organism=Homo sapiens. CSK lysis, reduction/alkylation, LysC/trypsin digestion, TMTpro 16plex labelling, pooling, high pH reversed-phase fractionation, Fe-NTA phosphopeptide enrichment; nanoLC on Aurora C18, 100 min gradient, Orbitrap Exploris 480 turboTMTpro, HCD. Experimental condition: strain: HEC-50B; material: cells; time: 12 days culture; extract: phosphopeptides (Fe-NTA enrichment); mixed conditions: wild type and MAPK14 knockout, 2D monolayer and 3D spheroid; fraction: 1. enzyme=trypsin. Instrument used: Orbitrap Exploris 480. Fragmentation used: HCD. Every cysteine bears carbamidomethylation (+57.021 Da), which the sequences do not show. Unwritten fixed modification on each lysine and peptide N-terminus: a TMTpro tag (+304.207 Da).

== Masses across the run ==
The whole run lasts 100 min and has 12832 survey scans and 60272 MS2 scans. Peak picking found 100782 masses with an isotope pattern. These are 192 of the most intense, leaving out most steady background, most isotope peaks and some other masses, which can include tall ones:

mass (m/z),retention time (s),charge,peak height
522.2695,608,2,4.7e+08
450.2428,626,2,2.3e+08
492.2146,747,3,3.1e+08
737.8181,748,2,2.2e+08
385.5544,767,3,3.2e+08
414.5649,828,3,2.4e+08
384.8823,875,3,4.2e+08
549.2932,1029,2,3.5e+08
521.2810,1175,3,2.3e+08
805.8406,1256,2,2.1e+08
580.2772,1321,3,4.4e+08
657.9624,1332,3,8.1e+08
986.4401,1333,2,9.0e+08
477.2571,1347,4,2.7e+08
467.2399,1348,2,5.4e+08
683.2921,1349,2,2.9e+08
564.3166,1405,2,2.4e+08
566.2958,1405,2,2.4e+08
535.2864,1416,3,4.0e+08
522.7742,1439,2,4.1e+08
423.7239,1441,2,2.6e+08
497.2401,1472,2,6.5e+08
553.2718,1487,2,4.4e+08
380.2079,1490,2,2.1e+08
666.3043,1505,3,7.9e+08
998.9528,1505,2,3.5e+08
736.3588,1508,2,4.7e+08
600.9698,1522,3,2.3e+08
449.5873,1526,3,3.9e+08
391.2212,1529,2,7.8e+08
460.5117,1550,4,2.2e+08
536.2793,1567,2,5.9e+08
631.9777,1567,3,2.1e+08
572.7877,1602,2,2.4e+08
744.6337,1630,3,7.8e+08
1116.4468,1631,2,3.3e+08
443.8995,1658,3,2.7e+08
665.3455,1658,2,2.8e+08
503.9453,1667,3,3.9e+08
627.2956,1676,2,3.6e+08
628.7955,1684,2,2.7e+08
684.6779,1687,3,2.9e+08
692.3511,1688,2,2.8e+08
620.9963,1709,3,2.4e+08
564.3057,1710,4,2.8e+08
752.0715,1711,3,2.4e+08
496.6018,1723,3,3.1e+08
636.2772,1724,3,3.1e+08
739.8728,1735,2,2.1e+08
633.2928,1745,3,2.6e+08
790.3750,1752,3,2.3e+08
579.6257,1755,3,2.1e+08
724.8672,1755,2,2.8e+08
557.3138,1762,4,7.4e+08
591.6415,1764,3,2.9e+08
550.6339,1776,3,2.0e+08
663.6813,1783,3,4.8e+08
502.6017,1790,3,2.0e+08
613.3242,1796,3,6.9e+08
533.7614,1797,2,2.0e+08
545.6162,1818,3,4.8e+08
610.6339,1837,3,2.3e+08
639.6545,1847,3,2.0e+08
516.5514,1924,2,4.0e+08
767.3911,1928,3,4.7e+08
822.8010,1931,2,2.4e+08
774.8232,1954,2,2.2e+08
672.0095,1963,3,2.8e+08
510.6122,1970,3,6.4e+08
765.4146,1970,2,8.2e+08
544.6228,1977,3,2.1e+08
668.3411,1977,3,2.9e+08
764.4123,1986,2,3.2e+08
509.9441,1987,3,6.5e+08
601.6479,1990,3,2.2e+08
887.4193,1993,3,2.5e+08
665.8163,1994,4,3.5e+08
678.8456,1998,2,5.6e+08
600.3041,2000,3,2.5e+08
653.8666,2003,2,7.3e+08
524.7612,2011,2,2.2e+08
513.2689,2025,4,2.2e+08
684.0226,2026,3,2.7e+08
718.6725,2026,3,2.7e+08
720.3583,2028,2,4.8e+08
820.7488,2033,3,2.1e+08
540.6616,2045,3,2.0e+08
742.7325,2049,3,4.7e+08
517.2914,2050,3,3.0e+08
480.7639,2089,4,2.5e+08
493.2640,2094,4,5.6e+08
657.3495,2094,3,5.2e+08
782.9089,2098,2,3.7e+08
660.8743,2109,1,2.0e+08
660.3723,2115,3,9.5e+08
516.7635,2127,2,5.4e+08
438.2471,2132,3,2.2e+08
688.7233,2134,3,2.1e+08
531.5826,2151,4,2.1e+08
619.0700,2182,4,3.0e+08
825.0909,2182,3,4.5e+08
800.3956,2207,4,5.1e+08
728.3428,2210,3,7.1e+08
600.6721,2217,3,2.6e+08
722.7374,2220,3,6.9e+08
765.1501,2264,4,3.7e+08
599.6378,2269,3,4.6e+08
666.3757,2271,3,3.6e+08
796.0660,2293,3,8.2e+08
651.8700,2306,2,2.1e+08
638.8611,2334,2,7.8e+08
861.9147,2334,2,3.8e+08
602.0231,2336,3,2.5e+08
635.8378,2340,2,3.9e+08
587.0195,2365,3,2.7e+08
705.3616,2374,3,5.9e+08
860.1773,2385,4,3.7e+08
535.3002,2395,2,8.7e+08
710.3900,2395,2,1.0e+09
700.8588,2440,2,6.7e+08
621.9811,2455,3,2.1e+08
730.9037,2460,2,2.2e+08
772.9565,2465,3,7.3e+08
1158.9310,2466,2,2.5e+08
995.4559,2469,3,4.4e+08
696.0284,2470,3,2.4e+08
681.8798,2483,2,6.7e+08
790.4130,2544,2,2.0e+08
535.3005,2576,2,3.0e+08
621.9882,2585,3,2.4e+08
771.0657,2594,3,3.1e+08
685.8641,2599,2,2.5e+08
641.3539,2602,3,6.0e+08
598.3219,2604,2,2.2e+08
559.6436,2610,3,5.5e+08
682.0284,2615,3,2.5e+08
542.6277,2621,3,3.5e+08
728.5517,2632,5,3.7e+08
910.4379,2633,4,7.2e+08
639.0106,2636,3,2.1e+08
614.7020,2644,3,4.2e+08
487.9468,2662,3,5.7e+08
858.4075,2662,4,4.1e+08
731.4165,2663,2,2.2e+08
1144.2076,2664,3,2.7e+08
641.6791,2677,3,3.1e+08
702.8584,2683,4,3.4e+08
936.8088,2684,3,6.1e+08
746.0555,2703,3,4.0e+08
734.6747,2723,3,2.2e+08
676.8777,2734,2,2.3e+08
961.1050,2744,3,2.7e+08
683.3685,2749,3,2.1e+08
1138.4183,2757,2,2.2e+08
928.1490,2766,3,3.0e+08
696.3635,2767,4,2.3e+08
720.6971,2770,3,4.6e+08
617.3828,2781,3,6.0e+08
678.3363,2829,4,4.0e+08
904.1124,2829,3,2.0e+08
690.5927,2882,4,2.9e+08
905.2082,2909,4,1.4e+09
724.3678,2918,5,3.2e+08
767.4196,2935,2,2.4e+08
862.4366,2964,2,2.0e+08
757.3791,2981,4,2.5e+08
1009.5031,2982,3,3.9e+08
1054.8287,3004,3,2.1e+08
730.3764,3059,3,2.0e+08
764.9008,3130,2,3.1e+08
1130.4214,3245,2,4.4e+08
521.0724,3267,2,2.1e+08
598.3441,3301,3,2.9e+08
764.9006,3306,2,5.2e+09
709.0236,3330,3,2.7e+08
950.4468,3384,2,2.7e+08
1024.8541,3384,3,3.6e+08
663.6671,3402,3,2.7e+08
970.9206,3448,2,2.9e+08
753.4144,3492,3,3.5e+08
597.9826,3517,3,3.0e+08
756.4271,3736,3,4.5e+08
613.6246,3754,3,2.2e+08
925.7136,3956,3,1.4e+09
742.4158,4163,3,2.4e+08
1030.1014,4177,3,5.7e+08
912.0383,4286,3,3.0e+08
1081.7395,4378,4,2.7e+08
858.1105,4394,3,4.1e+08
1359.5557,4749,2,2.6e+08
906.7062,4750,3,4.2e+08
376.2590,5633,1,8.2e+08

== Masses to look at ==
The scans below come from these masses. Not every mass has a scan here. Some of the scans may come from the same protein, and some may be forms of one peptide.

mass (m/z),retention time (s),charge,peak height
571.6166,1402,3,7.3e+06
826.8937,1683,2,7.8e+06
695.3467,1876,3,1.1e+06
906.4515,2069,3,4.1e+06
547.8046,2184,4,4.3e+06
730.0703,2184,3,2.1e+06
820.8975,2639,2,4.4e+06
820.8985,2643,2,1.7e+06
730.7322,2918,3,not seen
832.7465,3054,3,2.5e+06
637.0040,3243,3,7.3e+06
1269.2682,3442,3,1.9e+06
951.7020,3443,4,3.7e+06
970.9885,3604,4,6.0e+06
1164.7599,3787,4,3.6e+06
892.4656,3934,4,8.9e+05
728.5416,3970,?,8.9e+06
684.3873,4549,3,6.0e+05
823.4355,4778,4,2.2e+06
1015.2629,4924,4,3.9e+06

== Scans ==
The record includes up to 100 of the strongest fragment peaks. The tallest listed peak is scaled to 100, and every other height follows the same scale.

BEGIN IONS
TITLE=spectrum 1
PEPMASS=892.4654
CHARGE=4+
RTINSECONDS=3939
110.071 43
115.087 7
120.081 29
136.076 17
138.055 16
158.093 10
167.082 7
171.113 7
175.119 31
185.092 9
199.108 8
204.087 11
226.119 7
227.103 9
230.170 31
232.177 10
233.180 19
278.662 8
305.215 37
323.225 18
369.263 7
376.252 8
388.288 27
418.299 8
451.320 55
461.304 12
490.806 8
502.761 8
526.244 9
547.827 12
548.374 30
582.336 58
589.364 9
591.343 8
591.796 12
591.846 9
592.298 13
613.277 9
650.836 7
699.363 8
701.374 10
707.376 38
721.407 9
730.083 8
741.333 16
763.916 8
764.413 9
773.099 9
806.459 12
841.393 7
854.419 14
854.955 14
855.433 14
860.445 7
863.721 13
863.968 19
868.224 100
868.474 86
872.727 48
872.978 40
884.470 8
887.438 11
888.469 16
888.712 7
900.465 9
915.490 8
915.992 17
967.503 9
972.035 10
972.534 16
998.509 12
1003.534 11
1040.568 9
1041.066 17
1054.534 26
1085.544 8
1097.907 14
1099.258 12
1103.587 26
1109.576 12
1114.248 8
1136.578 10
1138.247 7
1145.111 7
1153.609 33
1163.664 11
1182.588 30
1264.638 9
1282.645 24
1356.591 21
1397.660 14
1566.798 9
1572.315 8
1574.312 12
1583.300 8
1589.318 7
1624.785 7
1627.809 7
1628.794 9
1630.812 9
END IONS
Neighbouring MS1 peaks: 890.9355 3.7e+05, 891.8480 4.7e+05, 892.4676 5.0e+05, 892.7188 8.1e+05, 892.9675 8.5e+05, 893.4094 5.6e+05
First choice: KENNS[Phospho]PEHLKDEVSIIQSMGYR (99%)
Source protein: Breast cancer type 1 susceptibility protein (BRCA1, P38398)
Labelled peaks:
y1 175.119
y4 526.244
y5 613.277
y6 741.333
y7 854.419
y8 967.503
y9 1054.534
y10 1153.609
y11 1282.645
y12 1397.660
y13 2+ 915.490
y14 2+ 972.035
y15 2+ 1040.568
b1 2+ 369.263
b3 2+ 490.806
b4 2+ 547.827
b8 1624.785
y1-NH3 158.093
y10-NH3 1136.578
y11-H2O 1264.638
b5-H3PO4 1163.664
b5-H3PO4 2+ 582.336
b8-H3PO4 2+ 763.916
b9-H2O 2+ 860.445
imm(H) 110.071
imm(Y) 136.076
tag ion 305.215
b8-H3PO4 2+ iso1 764.413
y13 2+ iso1 915.992
y14 2+ iso1 972.534
y15 2+ iso1 1041.066

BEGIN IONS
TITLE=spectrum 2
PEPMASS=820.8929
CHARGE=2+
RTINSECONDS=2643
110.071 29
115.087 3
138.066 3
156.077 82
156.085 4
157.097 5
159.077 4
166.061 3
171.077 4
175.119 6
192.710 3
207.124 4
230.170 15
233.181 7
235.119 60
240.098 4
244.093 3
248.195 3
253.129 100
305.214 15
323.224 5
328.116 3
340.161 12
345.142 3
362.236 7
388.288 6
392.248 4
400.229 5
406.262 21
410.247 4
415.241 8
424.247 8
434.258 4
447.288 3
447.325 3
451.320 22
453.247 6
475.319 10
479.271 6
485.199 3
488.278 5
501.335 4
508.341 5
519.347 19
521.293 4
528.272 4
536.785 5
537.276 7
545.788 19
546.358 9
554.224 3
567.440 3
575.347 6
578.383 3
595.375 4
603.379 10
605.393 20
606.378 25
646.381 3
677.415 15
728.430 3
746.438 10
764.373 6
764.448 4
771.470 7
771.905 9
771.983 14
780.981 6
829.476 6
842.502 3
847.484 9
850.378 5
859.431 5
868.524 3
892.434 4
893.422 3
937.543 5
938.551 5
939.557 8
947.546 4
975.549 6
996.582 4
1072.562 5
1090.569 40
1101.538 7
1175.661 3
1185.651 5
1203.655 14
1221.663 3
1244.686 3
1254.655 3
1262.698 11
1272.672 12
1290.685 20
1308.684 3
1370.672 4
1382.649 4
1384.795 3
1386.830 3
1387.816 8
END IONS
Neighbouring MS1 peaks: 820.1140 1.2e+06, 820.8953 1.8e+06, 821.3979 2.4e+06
First choice: TLSAST[Phospho]QDLSPH (90%); alternatively TLSAS[Phospho]TQDLSPH (5%)
Same sequence; the site is what is uncertain.
Source protein: Kinesin light chain 3 (KLC3, Q6P597)
Labelled peaks under the best match:
y1 156.077
y2 253.129
y3 340.161
y4 453.247
b1 406.262
b2 519.347
b3 606.378
b4 677.415
b5 764.448
y1-H2O 138.066
y2-H2O 235.119
b2-H2O 501.335
b5-H2O 746.438
b6-H3PO4 847.484
b7-H3PO4 975.549
b8-H3PO4 1090.569
b9-H3PO4 1203.655
b10-H3PO4 1290.685
a3 578.383
p-H3PO4 2+ 771.905
int(SA) 159.077
int(QD) 244.093
imm(H) 110.071
tag ion 305.214

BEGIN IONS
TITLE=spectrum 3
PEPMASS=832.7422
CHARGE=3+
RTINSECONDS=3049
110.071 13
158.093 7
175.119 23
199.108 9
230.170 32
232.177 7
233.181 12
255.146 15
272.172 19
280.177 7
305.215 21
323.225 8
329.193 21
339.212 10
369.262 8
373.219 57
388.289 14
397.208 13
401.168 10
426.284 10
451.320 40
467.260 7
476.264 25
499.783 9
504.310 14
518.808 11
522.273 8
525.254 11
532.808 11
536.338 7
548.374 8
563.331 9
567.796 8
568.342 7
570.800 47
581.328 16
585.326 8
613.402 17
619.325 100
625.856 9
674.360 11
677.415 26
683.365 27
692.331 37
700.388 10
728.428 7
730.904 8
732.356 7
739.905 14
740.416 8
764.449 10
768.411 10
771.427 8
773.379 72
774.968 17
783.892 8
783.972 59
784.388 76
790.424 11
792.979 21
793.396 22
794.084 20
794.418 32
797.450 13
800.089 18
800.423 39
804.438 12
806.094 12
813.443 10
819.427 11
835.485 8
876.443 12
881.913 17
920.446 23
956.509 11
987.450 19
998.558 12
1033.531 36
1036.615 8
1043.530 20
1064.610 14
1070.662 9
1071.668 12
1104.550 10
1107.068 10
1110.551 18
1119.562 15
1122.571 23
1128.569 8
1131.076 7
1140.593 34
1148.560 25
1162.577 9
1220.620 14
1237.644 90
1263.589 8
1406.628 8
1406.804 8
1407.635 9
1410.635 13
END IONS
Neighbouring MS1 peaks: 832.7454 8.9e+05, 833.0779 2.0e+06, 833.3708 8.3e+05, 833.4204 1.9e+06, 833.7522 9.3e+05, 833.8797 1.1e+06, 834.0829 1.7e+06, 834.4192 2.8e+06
First choice: KNSS[Phospho]QDDLFPTSDTPR (60%); alternatively KNS[Phospho]SQDDLFPTSDTPR (30%)
Same sequence; the site is what is uncertain.
Source protein: RNA polymerase II-associated protein 3 (RPAP3, Q9H6T3)
Labelled peaks under the best match:
y1 175.119
y2 272.172
y3 373.219
y7 773.379
y8 920.446
y9 1033.531
y10 1148.560
y11 1263.589
b1 2+ 369.262
b2 2+ 426.284
b7 2+ 732.356
y1-NH3 158.093
y2-NH3 255.146
b4-H3PO4 2+ 504.310
b5-H3PO4 2+ 568.342
b6-H3PO4 2+ 625.856
b7-H3PO4 2+ 683.365
b8-H3PO4 2+ 739.905
b9-H3PO4 2+ 813.443
p-H3PO4 3+ 800.089
int(PTSD) 401.168
tag ion 305.215
p-H3PO4 3+ iso1 800.423

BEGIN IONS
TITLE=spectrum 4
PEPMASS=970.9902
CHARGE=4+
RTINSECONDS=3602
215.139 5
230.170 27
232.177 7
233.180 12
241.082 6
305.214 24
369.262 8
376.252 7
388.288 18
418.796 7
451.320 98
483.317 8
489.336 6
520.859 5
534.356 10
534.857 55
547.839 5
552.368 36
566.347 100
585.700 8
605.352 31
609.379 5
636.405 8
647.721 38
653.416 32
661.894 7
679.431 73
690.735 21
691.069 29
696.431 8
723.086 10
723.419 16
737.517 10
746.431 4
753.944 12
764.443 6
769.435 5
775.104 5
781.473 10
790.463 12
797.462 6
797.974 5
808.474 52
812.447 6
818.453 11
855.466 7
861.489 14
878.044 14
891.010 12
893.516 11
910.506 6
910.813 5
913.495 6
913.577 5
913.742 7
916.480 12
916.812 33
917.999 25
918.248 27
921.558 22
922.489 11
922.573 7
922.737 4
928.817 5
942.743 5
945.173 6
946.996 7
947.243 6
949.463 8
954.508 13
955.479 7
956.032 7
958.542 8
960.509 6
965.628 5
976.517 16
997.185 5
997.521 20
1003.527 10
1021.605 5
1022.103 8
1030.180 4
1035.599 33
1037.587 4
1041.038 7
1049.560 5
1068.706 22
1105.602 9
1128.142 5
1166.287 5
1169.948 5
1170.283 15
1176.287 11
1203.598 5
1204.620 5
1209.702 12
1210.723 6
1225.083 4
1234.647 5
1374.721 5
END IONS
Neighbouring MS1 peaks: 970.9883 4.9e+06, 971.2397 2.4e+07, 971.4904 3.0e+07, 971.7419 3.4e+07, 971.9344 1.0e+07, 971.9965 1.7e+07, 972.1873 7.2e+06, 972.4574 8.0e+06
First choice: ALFKPPEDSQDDESDSDAEEEQTTKR picked at isotope +1 (75%)
Source protein: THO complex subunit 5 (THOC5, Q13769), if the peptide is right
Labelled peaks:
b1 376.252
b2 489.336
b3 636.405
b4 1068.706
b4 2+ 534.857
b7 2+ 696.431
b8 2+ 753.944
b9 2+ 797.462
b10 2+ 861.489
b12 2+ 976.517
b13 2+ 1041.038
tag ion 305.214

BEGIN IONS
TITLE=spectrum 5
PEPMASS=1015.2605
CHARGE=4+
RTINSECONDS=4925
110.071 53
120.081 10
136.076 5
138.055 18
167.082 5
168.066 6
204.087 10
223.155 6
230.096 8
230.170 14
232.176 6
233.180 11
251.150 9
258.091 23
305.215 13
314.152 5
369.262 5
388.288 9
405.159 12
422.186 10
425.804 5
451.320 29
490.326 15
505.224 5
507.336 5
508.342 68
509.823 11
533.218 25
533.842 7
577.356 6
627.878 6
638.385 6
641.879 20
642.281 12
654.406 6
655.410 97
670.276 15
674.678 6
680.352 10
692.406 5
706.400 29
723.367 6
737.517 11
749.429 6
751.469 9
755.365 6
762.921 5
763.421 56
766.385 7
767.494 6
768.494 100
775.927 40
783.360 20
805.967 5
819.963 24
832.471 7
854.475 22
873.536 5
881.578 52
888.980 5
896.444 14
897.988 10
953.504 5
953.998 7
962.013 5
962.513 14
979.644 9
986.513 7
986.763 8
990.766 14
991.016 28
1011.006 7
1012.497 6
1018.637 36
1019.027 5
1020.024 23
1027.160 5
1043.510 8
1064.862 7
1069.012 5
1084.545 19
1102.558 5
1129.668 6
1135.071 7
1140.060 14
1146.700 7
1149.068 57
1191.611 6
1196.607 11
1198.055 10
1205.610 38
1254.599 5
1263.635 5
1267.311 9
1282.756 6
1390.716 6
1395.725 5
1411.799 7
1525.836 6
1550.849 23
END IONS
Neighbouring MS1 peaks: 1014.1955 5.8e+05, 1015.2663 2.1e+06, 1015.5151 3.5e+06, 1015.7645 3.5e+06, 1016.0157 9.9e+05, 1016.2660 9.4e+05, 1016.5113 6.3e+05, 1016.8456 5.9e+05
First choice: KLESSEENLS[Phospho]SEDEELPCFQHLLFGK (80%); alternatively KLESSEENLSS[Phospho]EDEELPCFQHLLFGK (15%)
Same sequence; the site is what is uncertain.
Source protein: Breast cancer type 1 susceptibility protein (BRCA1, P38398)
Labelled peaks under the best match:
y1 451.320
y2 508.342
y3 655.410
y4 768.494
y5 881.578
y6 1018.637
y6 2+ 509.823
y7 1146.700
y10 1550.849
y10 2+ 775.927
y11 2+ 832.471
y14 2+ 1019.027
b1 737.517
b1 2+ 369.262
b2 2+ 425.804
b3 979.644
b3 2+ 490.326
b4 2+ 533.842
b5 2+ 577.356
b6 1282.756
b6 2+ 641.879
b7 1411.799
b7 2+ 706.400
b8 1525.836
b8 2+ 763.421
b9 2+ 819.963
b13 2+ 1069.012
b15 2+ 1198.055
b16 2+ 1254.599
y3-NH3 638.385
y4-NH3 751.469
y7-NH3 1129.668
b10-H3PO4 2+ 854.475
b11-H3PO4 2+ 897.988
b12-H3PO4 2+ 962.513
b13-H3PO4 2+ 1020.024
b14-H3PO4 2+ 1084.545
b15-H3PO4 2+ 1149.068
b16-H3PO4 2+ 1205.610
p-H3PO4 4+ 990.766
p-NH3 4+ 1011.006
int(HL-CO) 223.155
int(PC-CO) 230.096
int(HL) 251.150
int(PC) 258.091
int(PCF) 405.159
int(PCFQ) 533.218
int(PCFQH) 670.276
int(PCFQHL) 783.360
imm(H) 110.071
imm(F) 120.081
tag ion 305.215
p-H3PO4 4+ iso1 991.016

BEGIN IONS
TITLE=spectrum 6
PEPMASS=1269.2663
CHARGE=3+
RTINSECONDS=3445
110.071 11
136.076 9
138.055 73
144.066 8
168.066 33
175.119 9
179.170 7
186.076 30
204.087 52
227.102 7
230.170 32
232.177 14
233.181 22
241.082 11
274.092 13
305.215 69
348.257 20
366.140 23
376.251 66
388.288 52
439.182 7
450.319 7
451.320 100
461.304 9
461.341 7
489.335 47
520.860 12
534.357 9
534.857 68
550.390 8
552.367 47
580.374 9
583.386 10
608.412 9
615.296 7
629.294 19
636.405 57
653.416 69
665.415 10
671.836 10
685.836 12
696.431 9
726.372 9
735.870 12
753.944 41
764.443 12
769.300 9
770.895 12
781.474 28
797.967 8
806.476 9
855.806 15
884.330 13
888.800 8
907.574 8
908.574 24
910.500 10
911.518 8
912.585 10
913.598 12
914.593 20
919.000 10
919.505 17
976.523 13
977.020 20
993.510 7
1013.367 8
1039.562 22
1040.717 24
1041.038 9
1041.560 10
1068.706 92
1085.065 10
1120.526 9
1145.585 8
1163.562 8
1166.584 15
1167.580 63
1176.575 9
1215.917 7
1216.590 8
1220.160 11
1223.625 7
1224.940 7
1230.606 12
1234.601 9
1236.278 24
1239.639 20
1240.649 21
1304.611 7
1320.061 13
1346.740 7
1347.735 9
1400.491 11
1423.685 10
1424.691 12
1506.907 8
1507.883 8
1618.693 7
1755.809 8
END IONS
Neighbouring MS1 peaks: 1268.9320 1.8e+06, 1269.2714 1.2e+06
First choice: ALFKPPEDSQDDESDS[Phospho]DAEEEQTTK picked at isotope +2 (75%); alternatively ALFKPPEDSQDDES[Phospho]DSDAEEEQTTK picked at isotope +2 (25%)
Same sequence; the site is what is uncertain.
Source protein: THO complex subunit 5 (THOC5, Q13769)
Labelled peaks under the best match:
y1 451.320
y2 552.367
y3 653.416
y4 781.474
y6 1039.562
y8 1239.639
b1 376.251
b2 489.335
b3 636.405
b4 1068.706
b4 2+ 534.857
b5 2+ 583.386
b7 2+ 696.431
b8 2+ 753.944
b11 2+ 919.000
b12 2+ 976.523
b13 2+ 1041.038
y2-H2O 534.357
y4-NH3 764.443
y10-H3PO4 1423.685
y11-H2O 1618.693
b16-H3PO4 2+ 1176.575
a1 348.257
a2 461.341
a3 608.412
a4 1040.717
int(PE) 227.102
int(PPED) 439.182
int(FK) 580.374
tag ion 305.215
b11 2+ iso1 919.505
b12 2+ iso1 977.020
y8 iso1 1240.649
y10-H3PO4 iso1 1424.691

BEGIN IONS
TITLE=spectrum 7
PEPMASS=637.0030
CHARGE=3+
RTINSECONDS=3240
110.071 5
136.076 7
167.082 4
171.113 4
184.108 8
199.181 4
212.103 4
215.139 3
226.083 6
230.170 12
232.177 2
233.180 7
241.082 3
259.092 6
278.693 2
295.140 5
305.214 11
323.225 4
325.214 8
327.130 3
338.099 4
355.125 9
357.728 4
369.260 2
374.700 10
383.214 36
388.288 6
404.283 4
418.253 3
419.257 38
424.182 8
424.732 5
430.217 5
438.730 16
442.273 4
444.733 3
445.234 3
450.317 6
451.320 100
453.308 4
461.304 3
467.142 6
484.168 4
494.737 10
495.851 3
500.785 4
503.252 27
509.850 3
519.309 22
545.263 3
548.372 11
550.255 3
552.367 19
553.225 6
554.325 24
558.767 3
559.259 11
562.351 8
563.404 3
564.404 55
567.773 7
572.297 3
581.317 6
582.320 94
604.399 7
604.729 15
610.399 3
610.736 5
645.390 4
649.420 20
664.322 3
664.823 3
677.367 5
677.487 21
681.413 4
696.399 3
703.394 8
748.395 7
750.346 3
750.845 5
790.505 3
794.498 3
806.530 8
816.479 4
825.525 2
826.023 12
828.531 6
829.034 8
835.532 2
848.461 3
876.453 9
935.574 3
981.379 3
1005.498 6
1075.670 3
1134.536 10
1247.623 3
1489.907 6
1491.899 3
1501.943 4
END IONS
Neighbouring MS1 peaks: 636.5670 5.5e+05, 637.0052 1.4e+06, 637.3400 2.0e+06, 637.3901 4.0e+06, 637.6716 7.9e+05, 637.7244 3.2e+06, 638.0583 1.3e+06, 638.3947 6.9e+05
First choice: NYPS[Phospho]QEELIK (99%)
Source protein: Breast cancer type 1 susceptibility protein (BRCA1, P38398)
Labelled peaks:
y1 451.320
y2 564.404
y3 677.487
y4 806.530
y5 935.574
b1 419.257
b2 582.320
b4-H3PO4 748.395
b5-H3PO4 876.453
b6-H3PO4 1005.498
b7-H3PO4 1134.536
b8-H3PO4 1247.623
a2 554.325
int(EE-H2O) 241.082
int(EE) 259.092
imm(Y) 136.076
tag ion 305.214

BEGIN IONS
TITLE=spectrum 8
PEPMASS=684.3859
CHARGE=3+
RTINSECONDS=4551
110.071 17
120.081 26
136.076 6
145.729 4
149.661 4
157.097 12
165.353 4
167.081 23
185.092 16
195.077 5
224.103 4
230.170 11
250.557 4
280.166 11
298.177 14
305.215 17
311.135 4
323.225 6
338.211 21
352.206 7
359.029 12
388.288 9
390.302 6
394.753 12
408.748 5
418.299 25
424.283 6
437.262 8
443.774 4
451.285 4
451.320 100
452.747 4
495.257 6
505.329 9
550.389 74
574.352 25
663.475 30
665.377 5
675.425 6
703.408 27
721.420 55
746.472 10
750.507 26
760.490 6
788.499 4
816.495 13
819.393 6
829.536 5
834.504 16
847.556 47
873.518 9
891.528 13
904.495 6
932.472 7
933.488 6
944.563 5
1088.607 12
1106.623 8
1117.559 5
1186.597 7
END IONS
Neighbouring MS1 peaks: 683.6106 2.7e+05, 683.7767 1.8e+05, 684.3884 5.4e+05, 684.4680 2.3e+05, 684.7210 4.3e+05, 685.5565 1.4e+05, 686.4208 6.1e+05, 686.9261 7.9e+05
First choice: LSS[Phospho]FIGAGSPSLVK (95%)
Source protein: Inactive serine/threonine-protein kinase TEX14 (TEX14, Q8IWB6)
Labelled peaks:
y1 451.320
y2 550.389
y3 663.475
y4 750.507
y5 847.556
y5 2+ 424.283
b1 418.299
b2 505.329
b4 819.393
b5 932.472
b8 1117.559
y5-H2O 829.536
b3-H3PO4 574.352
b4-H3PO4 721.420
b5-H3PO4 834.504
b6-H3PO4 891.528
b9-H3PO4 1106.623
b9-H2O 1186.597
a1 390.302
int(SP-CO) 157.097
int(SP-H2O) 167.081
int(SP) 185.092
int(PSL-H2O) 280.166
int(PSL) 298.177
imm(F) 120.081
tag ion 305.215

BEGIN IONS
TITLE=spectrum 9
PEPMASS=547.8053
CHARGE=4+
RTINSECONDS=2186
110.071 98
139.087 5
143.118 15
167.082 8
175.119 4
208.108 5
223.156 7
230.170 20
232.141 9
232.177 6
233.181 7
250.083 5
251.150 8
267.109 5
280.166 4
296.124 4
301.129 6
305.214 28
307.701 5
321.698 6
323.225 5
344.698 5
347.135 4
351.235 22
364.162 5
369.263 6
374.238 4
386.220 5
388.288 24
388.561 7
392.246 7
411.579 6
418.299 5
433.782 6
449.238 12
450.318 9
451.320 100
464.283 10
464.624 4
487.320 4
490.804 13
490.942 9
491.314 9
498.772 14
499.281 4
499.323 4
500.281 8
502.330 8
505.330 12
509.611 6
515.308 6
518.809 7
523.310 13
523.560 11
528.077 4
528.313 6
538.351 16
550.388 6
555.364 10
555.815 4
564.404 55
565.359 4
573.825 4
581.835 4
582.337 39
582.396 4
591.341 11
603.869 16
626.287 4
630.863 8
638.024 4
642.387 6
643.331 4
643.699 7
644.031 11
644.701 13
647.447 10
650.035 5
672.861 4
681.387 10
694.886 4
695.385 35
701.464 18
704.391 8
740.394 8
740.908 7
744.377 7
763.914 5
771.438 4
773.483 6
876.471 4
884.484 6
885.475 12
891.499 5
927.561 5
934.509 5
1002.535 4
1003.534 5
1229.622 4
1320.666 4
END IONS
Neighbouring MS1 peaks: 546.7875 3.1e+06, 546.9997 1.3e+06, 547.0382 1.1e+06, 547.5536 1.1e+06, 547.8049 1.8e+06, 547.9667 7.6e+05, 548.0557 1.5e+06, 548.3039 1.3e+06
First choice: KENNS[Phospho]PEHLK (99%)
Source protein: Breast cancer type 1 susceptibility protein (BRCA1, P38398)
Labelled peaks:
y1 451.320
y2 564.404
y3 701.464
y3 2+ 351.235
y5 927.561
y5 2+ 464.283
b1 2+ 369.263
b2 2+ 433.782
b3 2+ 490.804
b7 2+ 744.377
y7-H3PO4 2+ 555.815
b5-H3PO4 2+ 582.337
b6-H3PO4 2+ 630.863
b7-H3PO4 2+ 695.385
b8-H3PO4 2+ 763.914
p-H3PO4 4+ 523.310
int(HL-CO) 223.156
int(HL) 251.150
int(EH) 267.109
int(PEH) 364.162
imm(H) 110.071
tag ion 305.214
p-H3PO4 4+ iso1 523.560

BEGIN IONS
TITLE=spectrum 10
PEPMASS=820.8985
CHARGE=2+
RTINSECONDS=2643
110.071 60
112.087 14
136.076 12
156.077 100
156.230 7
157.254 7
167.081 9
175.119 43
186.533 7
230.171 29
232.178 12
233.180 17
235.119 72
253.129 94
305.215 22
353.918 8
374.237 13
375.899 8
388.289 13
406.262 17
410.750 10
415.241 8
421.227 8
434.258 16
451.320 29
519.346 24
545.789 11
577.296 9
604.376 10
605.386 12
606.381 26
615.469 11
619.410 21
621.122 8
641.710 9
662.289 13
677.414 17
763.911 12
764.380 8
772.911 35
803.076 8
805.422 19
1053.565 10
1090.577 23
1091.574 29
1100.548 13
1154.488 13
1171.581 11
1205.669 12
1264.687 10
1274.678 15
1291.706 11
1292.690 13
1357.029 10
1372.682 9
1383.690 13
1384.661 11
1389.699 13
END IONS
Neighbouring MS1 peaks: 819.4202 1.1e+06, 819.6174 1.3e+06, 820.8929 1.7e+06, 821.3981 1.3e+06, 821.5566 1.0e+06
Same precursor as scan 2 and at about the same time. A modification may sit on another residue here, which would move the fragments between the two sites. The peaks in common include that scan's b1, b2, b3, b4, y1 and y2.
First choice: TLSAS[Phospho]TQDLSPH (65%); alternatively TLSAST[Phospho]QDLSPH (30%)
Same sequence; the site is what is uncertain.
Source protein: Kinesin light chain 3 (KLC3, Q6P597)
Labelled peaks under the best match:
y1 156.077
y2 253.129
b1 406.262
b2 519.346
b3 606.381
b4 677.414
y2-H2O 235.119
b8-H3PO4 1090.577
imm(H) 110.071
tag ion 305.215
b8-H3PO4 iso1 1091.574

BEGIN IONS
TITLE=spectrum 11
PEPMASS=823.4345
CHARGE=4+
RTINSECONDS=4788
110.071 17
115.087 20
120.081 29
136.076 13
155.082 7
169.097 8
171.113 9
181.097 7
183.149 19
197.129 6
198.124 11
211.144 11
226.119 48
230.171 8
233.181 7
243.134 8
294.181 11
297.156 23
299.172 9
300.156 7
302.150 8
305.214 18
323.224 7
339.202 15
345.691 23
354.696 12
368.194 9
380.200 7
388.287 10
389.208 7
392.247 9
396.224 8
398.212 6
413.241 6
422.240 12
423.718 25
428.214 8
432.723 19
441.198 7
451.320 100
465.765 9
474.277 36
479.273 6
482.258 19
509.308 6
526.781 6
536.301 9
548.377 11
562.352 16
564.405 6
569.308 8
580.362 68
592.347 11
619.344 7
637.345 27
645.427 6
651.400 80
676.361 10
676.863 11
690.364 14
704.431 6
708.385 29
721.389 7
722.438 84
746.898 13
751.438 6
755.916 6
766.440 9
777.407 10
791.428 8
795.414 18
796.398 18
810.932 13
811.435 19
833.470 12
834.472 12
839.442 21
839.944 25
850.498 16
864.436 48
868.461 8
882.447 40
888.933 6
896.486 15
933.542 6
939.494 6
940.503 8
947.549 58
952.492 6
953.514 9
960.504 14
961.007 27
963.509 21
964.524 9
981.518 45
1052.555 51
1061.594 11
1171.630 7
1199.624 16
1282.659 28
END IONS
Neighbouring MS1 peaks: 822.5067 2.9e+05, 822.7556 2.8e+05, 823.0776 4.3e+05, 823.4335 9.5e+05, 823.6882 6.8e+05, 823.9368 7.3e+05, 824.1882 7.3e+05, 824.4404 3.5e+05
First choice: SSGTASSVAFT[Phospho]PLQGLEIVNPQAAEK (99%)
Source protein: U4/U6 small nuclear ribonucleoprotein Prp31 (PRPF31, Q8WWY3)
Labelled peaks:
y1 451.320
y2 580.362
y3 651.400
y4 722.438
y5 850.498
y6 947.549
y6 2+ 474.277
y7 1061.594
b1 392.247
b3 536.301
b4 637.345
b5 708.385
b6 795.414
b7 882.447
b8 981.518
b9 1052.555
b10 1199.624
y2-H2O 562.352
y4-H2O 704.431
y5-NH3 833.470
y6-NH3 2+ 465.765
b4-H2O 619.344
b6-H2O 777.407
b7-H2O 864.436
b8-H2O 963.509
b11-H3PO4 1282.659
a10 1171.630
int(VA) 171.113
int(PL-CO) 183.149
int(PQ-CO) 198.124
int(PL) 211.144
int(PQ) 226.119
int(LE) 243.134
int(PQA) 297.156
int(LQG) 299.172
int(GLE) 300.156
int(PLQ) 339.202
int(PQAA) 368.194
int(PLQG) 396.224
int(GLEI) 413.241
int(QGLE) 428.214
int(PLQGL) 509.308
imm(F) 120.081
tag ion 305.214
y5-NH3 iso1 834.472

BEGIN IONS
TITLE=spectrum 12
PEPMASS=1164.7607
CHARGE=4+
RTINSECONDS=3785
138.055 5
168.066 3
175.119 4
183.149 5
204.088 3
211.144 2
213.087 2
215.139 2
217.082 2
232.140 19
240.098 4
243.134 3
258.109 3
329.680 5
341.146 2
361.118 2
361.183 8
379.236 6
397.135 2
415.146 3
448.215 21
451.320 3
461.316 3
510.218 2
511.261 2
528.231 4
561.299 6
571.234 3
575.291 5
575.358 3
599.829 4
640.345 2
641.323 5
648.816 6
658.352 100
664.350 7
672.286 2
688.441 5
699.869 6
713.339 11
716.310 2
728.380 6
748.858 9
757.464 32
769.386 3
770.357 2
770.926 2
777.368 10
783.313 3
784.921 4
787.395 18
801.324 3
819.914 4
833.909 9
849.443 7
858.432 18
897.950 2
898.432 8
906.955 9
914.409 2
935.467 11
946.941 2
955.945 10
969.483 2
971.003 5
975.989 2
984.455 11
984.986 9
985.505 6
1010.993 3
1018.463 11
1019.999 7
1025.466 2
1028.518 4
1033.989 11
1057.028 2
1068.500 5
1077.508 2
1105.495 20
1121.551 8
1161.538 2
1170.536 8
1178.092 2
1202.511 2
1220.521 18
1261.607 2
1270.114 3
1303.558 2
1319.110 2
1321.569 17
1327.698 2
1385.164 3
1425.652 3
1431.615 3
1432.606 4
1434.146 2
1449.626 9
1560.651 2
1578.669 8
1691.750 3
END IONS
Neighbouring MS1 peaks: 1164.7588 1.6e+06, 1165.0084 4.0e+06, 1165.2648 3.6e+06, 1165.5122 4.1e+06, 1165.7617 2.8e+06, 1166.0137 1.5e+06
First choice: RNLS[Phospho]PSQEEAGLEDGVSGEIS[Phospho]DTELEQTDSCAEPLSEGR (80%); alternatively RNLS[Phospho]PSQEEAGLEDGVSGEISDT[Phospho]ELEQTDSCAEPLSEGR (15%)
Same sequence; the site is what is uncertain.
Source protein: Poly(A)-specific ribonuclease PARN (PARN, O95453)
Labelled peaks under the best match:
y1 175.119
y2 232.140
y3 361.183
y4 448.215
y5 561.299
y6 658.352
y6 2+ 329.680
y7 787.395
y8 858.432
y9 1018.463
y10 1105.495
y11 1220.521
y12 1321.569
y13 1449.626
y14 1578.669
y15 1691.750
b1 461.316
b2 575.358
b3 688.441
b8 2+ 648.816
b9 2+ 713.339
b10 2+ 748.858
b11 2+ 777.368
b12 2+ 833.909
b13 2+ 898.432
b14 2+ 955.945
b15 2+ 984.455
b16 2+ 1033.989
b17 2+ 1077.508
b19 2+ 1170.536
y6-H2O 640.345
y6-NH3 641.323
y7-H2O 769.386
y11-H2O 1202.511
y12-H2O 1303.558
y13-H2O 1431.615
y13-NH3 1432.606
y13-H2O 2+ 716.310
y14-H2O 1560.651
b4-H3PO4 757.464
b4-H3PO4 2+ 379.236
b5-NH3 935.467
b6-H2O 2+ 511.261
b7-H2O 2+ 575.291
b8-H3PO4 2+ 599.829
b9-H3PO4 1327.698
b9-H3PO4 2+ 664.350
b10-H3PO4 2+ 699.869
b11-H3PO4 2+ 728.380
b12-H3PO4 2+ 784.921
b13-H3PO4 2+ 849.443
b14-H3PO4 2+ 906.955
b14-H2O 2+ 946.941
b17-H3PO4 2+ 1028.518
b17-H2O 2+ 1068.500
b18-H3PO4 2+ 1057.028
b19-H3PO4 2+ 1121.551
b19-H2O 2+ 1161.538
b20-H3PO4 2+ 1178.092
b22-H3PO4 2+ 1319.110
b24-H3PO4 2+ 1434.146
int(PL-CO) 183.149
int(PL) 211.144
int(LE-CO) 215.139
int(DT) 217.082
int(QE-H2O) 240.098
int(LE) 243.134
int(QE) 258.109
int(CAE) 361.118
int(PSQEE) 571.234

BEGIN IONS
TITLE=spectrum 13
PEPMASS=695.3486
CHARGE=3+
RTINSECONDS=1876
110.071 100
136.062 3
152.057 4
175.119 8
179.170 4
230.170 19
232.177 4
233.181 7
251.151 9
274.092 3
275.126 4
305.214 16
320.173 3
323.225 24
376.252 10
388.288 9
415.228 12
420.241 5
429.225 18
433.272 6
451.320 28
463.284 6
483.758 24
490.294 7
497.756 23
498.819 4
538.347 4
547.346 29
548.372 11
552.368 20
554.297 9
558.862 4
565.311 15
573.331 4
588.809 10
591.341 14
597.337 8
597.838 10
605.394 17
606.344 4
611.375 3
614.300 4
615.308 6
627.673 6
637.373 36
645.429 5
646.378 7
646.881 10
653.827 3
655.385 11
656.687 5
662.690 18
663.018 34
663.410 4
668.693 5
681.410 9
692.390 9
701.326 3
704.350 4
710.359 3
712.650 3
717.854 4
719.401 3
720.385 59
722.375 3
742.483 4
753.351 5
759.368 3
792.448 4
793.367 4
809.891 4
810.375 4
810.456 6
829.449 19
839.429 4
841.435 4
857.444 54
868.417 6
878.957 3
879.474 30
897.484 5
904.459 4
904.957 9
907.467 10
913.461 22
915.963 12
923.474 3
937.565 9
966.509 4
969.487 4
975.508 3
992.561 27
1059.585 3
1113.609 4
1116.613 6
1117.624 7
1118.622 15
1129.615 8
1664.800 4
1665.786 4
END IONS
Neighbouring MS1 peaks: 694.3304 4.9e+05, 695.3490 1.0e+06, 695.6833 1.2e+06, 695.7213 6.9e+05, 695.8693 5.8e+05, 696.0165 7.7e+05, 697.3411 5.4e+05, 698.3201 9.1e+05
First choice: ASQEHHLS[Phospho]EETK (99%)
Source protein: Breast cancer type 1 susceptibility protein (BRCA1, P38398)
Labelled peaks:
y1 451.320
y2 552.368
y3 681.410
y4 810.456
y7 2+ 614.300
b1 376.252
b2 463.284
b3 591.341
b4 720.385
b5 857.444
b5 2+ 429.225
b6 2+ 497.756
b7 2+ 554.297
y4-H2O 792.448
y5-H3PO4 879.474
y6-H3PO4 992.561
y7-H3PO4 1129.615
y7-H3PO4 2+ 565.311
b3-H2O 573.331
b5-H2O 839.429
b8-H3PO4 2+ 588.809
b10-H3PO4 2+ 717.854
a4 692.390
a5 829.449
p-H3PO4 3+ 662.690
int(HL) 251.151
int(HH) 275.126
imm(H) 110.071
tag ion 305.214
p-H3PO4 3+ iso1 663.018

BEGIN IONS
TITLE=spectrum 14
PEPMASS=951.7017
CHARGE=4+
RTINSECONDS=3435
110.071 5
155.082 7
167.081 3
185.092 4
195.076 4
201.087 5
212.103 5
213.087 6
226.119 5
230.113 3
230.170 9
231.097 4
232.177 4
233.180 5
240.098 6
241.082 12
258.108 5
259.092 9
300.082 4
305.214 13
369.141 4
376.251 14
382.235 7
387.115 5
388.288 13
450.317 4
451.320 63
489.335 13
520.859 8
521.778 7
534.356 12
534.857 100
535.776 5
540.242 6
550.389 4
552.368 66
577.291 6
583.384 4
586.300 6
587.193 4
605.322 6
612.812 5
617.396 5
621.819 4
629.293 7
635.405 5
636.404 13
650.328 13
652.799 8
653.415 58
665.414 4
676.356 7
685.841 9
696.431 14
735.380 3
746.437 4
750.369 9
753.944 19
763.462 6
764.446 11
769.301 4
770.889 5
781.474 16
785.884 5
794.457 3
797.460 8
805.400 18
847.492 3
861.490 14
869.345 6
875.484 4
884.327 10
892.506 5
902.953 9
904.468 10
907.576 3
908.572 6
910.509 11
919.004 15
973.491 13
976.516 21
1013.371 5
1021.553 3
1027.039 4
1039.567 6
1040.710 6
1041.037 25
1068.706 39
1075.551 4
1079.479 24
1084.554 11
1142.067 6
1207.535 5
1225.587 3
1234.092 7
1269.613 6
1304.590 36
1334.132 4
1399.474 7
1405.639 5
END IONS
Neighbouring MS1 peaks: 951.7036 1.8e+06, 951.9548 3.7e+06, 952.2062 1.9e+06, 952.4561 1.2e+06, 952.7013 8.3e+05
First choice: ALFKPPEDSQDDESDS[Phospho]DAEEEQTTK (80%); alternatively ALFKPPEDSQDDES[Phospho]DSDAEEEQTTK (15%)
Same sequence; the site is what is uncertain.
Source protein: THO complex subunit 5 (THOC5, Q13769)
Labelled peaks under the best match:
y1 451.320
y2 552.368
y3 653.415
y4 781.474
y5 910.509
y6 1039.567
b1 376.251
b2 489.335
b3 636.404
b4 1068.706
b4 2+ 534.857
b5 2+ 583.384
b7 2+ 696.431
b8 2+ 753.944
b9 2+ 797.460
b10 2+ 861.490
b11 2+ 919.004
b12 2+ 976.516
b13 2+ 1041.037
b14 2+ 1084.554
b15 2+ 1142.067
y2-H2O 534.356
y3-H2O 635.405
y4-H2O 763.462
y4-NH3 764.446
y4-H2O 2+ 382.235
y5-H2O 892.506
y6-H2O 1021.553
b14-H2O 2+ 1075.551
b17-H3PO4 2+ 1234.092
b18-H3PO4 2+ 1269.613
b19-H3PO4 2+ 1334.132
a4 1040.710
int(AE) 201.087
int(QT-H2O) 212.103
int(QT) 230.113
int(EE-CO) 231.097
int(EQ-H2O) 240.098
int(EE-H2O) 241.082
int(EQ) 258.108
int(EE) 259.092
tag ion 305.214

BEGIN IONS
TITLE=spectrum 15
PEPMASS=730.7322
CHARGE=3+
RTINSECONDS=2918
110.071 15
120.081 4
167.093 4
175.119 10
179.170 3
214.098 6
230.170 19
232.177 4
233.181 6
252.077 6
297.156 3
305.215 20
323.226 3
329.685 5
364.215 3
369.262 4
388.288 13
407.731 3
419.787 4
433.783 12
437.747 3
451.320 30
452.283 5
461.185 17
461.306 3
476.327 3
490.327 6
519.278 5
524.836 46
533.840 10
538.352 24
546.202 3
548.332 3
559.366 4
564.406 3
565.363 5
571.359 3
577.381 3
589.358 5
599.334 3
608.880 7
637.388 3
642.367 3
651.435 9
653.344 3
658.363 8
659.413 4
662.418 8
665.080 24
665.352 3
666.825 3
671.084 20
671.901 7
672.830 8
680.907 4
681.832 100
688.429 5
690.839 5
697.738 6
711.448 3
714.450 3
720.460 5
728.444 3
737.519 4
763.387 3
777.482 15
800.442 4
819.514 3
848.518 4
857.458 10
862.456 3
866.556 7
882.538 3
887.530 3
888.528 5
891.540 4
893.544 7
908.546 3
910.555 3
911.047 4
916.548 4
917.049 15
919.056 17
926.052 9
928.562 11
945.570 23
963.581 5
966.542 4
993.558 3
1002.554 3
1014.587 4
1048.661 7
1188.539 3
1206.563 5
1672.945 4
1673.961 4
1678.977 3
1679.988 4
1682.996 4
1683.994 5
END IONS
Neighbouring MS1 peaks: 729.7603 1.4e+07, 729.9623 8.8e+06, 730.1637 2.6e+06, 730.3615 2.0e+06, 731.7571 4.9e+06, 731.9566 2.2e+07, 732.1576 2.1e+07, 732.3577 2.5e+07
First choice: KELS[Phospho]PAGS[Phospho]ISK picked at isotope +1 (55%)
Source protein: Poly(A)-specific ribonuclease PARN (PARN, O95453), if the peptide is right
Labelled peaks:
y1 451.320
y2 538.352
y3 651.435
b1 737.519
b1 2+ 369.262
b2 866.556
b2 2+ 433.783
b3 2+ 490.327
y4-H3PO4 720.460
y5-H3PO4 777.482
y6-H3PO4 848.518
y7-H3PO4 945.570
b4-H3PO4 1048.661
b4-H3PO4 2+ 524.836
b6-H3PO4 2+ 608.880
b7-H3PO4 2+ 637.388
p-H3PO4 3+ 697.738
tag ion 305.215

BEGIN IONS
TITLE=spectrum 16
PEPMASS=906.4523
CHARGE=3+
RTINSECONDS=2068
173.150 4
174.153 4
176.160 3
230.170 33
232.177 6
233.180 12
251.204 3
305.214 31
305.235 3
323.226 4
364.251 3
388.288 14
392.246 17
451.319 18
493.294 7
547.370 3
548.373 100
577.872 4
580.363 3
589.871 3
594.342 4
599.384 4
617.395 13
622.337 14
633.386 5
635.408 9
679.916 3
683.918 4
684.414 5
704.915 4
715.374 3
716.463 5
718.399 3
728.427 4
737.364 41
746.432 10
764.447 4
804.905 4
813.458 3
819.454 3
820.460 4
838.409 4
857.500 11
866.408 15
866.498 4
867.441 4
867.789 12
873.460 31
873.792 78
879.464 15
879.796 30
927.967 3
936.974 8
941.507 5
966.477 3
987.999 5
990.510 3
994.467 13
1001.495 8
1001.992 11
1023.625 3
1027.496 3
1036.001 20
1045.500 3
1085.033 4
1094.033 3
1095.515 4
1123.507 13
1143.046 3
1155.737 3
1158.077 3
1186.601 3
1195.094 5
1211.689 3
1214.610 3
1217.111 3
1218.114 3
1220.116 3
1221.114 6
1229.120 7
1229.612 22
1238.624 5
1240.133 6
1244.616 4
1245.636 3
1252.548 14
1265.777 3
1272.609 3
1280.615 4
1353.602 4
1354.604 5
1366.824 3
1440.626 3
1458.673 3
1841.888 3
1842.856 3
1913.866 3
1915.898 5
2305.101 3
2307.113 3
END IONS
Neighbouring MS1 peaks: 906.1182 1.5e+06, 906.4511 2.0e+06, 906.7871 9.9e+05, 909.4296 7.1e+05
First choice: STEDEQEETSKES[Phospho]PK picked at isotope +1 (98%)
Source protein: Inactive serine/threonine-protein kinase TEX14 (TEX14, Q8IWB6)
Labelled peaks:
y1 451.319
y2 548.373
y3 715.374
b1 392.246
b2 493.294
b3 622.337
b4 737.364
b5 866.408
b6 994.467
b7 1123.507
b8 1252.548
b9 1353.602
b10 1440.626
b11 2+ 936.974
b12 2+ 1001.495
y3-H3PO4 617.395
y4-H3PO4 746.432
y5-H3PO4 2+ 589.871
y6-H3PO4 1265.777
y6-H3PO4 2+ 633.386
y7-H3PO4 1366.824
y7-H3PO4 2+ 683.918
y11-H3PO4 2+ 941.507
y14-H2O 2307.113
b11-H2O 2+ 927.967
b13-H3PO4 2+ 1036.001
a1 364.251
a3 594.342
a5 838.409
a6 966.477
a7 1095.515
p-H3PO4 3+ 873.460
tag ion 305.214
y7-H3PO4 2+ iso1 684.414
p-H3PO4 3+ iso1 873.792
b12 2+ iso1 1001.992
b9 iso1 1354.604

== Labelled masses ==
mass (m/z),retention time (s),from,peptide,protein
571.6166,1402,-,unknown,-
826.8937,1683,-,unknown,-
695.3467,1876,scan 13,ASQEHHLS[Phospho]EETK,BRCA1
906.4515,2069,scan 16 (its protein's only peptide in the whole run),STEDEQEETSKES[Phospho]PK picked at isotope +1,TEX14 (rests on one peptide)
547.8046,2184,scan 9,KENNS[Phospho]PEHLK,BRCA1
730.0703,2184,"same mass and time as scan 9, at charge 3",KENNS[Phospho]PEHLK,BRCA1
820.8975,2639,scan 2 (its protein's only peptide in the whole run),TLSAST[Phospho]QDLSPH (site uncertain),KLC3 (rests on one peptide)
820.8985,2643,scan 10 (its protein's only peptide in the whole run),TLSAS[Phospho]TQDLSPH (site uncertain),KLC3 (rests on one peptide)
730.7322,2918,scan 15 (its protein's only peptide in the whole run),KELS[Phospho]PAGS[Phospho]ISK picked at isotope +1 (uncertain),"PARN, if the peptide is right (rests on one peptide)"
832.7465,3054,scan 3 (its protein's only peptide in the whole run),KNSS[Phospho]QDDLFPTSDTPR (site uncertain),RPAP3 (rests on one peptide)
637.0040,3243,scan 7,NYPS[Phospho]QEELIK,BRCA1
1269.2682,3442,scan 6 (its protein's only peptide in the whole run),ALFKPPEDSQDDESDS[Phospho]DAEEEQTTK picked at isotope +2 (site uncertain),THOC5 (rests on one peptide)
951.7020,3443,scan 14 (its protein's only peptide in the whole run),ALFKPPEDSQDDESDS[Phospho]DAEEEQTTK (site uncertain),THOC5 (rests on one peptide)
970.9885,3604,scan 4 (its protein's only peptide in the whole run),ALFKPPEDSQDDESDSDAEEEQTTKR picked at isotope +1 (uncertain),"THOC5, if the peptide is right (rests on one peptide)"
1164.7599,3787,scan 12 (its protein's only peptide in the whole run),RNLS[Phospho]PSQEEAGLEDGVSGEIS[Phospho]DTELEQTDSCAEPLSEGR (site uncertain),PARN (rests on one peptide)
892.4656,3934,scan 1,KENNS[Phospho]PEHLKDEVSIIQSMGYR,BRCA1
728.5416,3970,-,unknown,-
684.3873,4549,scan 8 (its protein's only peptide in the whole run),LSS[Phospho]FIGAGSPSLVK,TEX14 (rests on one peptide)
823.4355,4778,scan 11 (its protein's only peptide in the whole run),SSGTASSVAFT[Phospho]PLQGLEIVNPQAAEK,PRPF31 (rests on one peptide)
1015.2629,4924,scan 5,KLESSEENLS[Phospho]SEDEELPCFQHLLFGK (site uncertain),BRCA1

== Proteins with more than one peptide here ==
- Scans 1, 5, 7, 9 and 13: 5 peptides of Breast cancer type 1 susceptibility protein (BRCA1, P38398). These scans cover residues 110-131, 1208-1233, 1279-1290 and 1521-1530 of its 1863 residues.
- Scans 8 and 16: 2 peptides of Inactive serine/threonine-protein kinase TEX14 (TEX14, Q8IWB6). These scans cover residues 1153-1167 and 1288-1301 of its 1497 residues.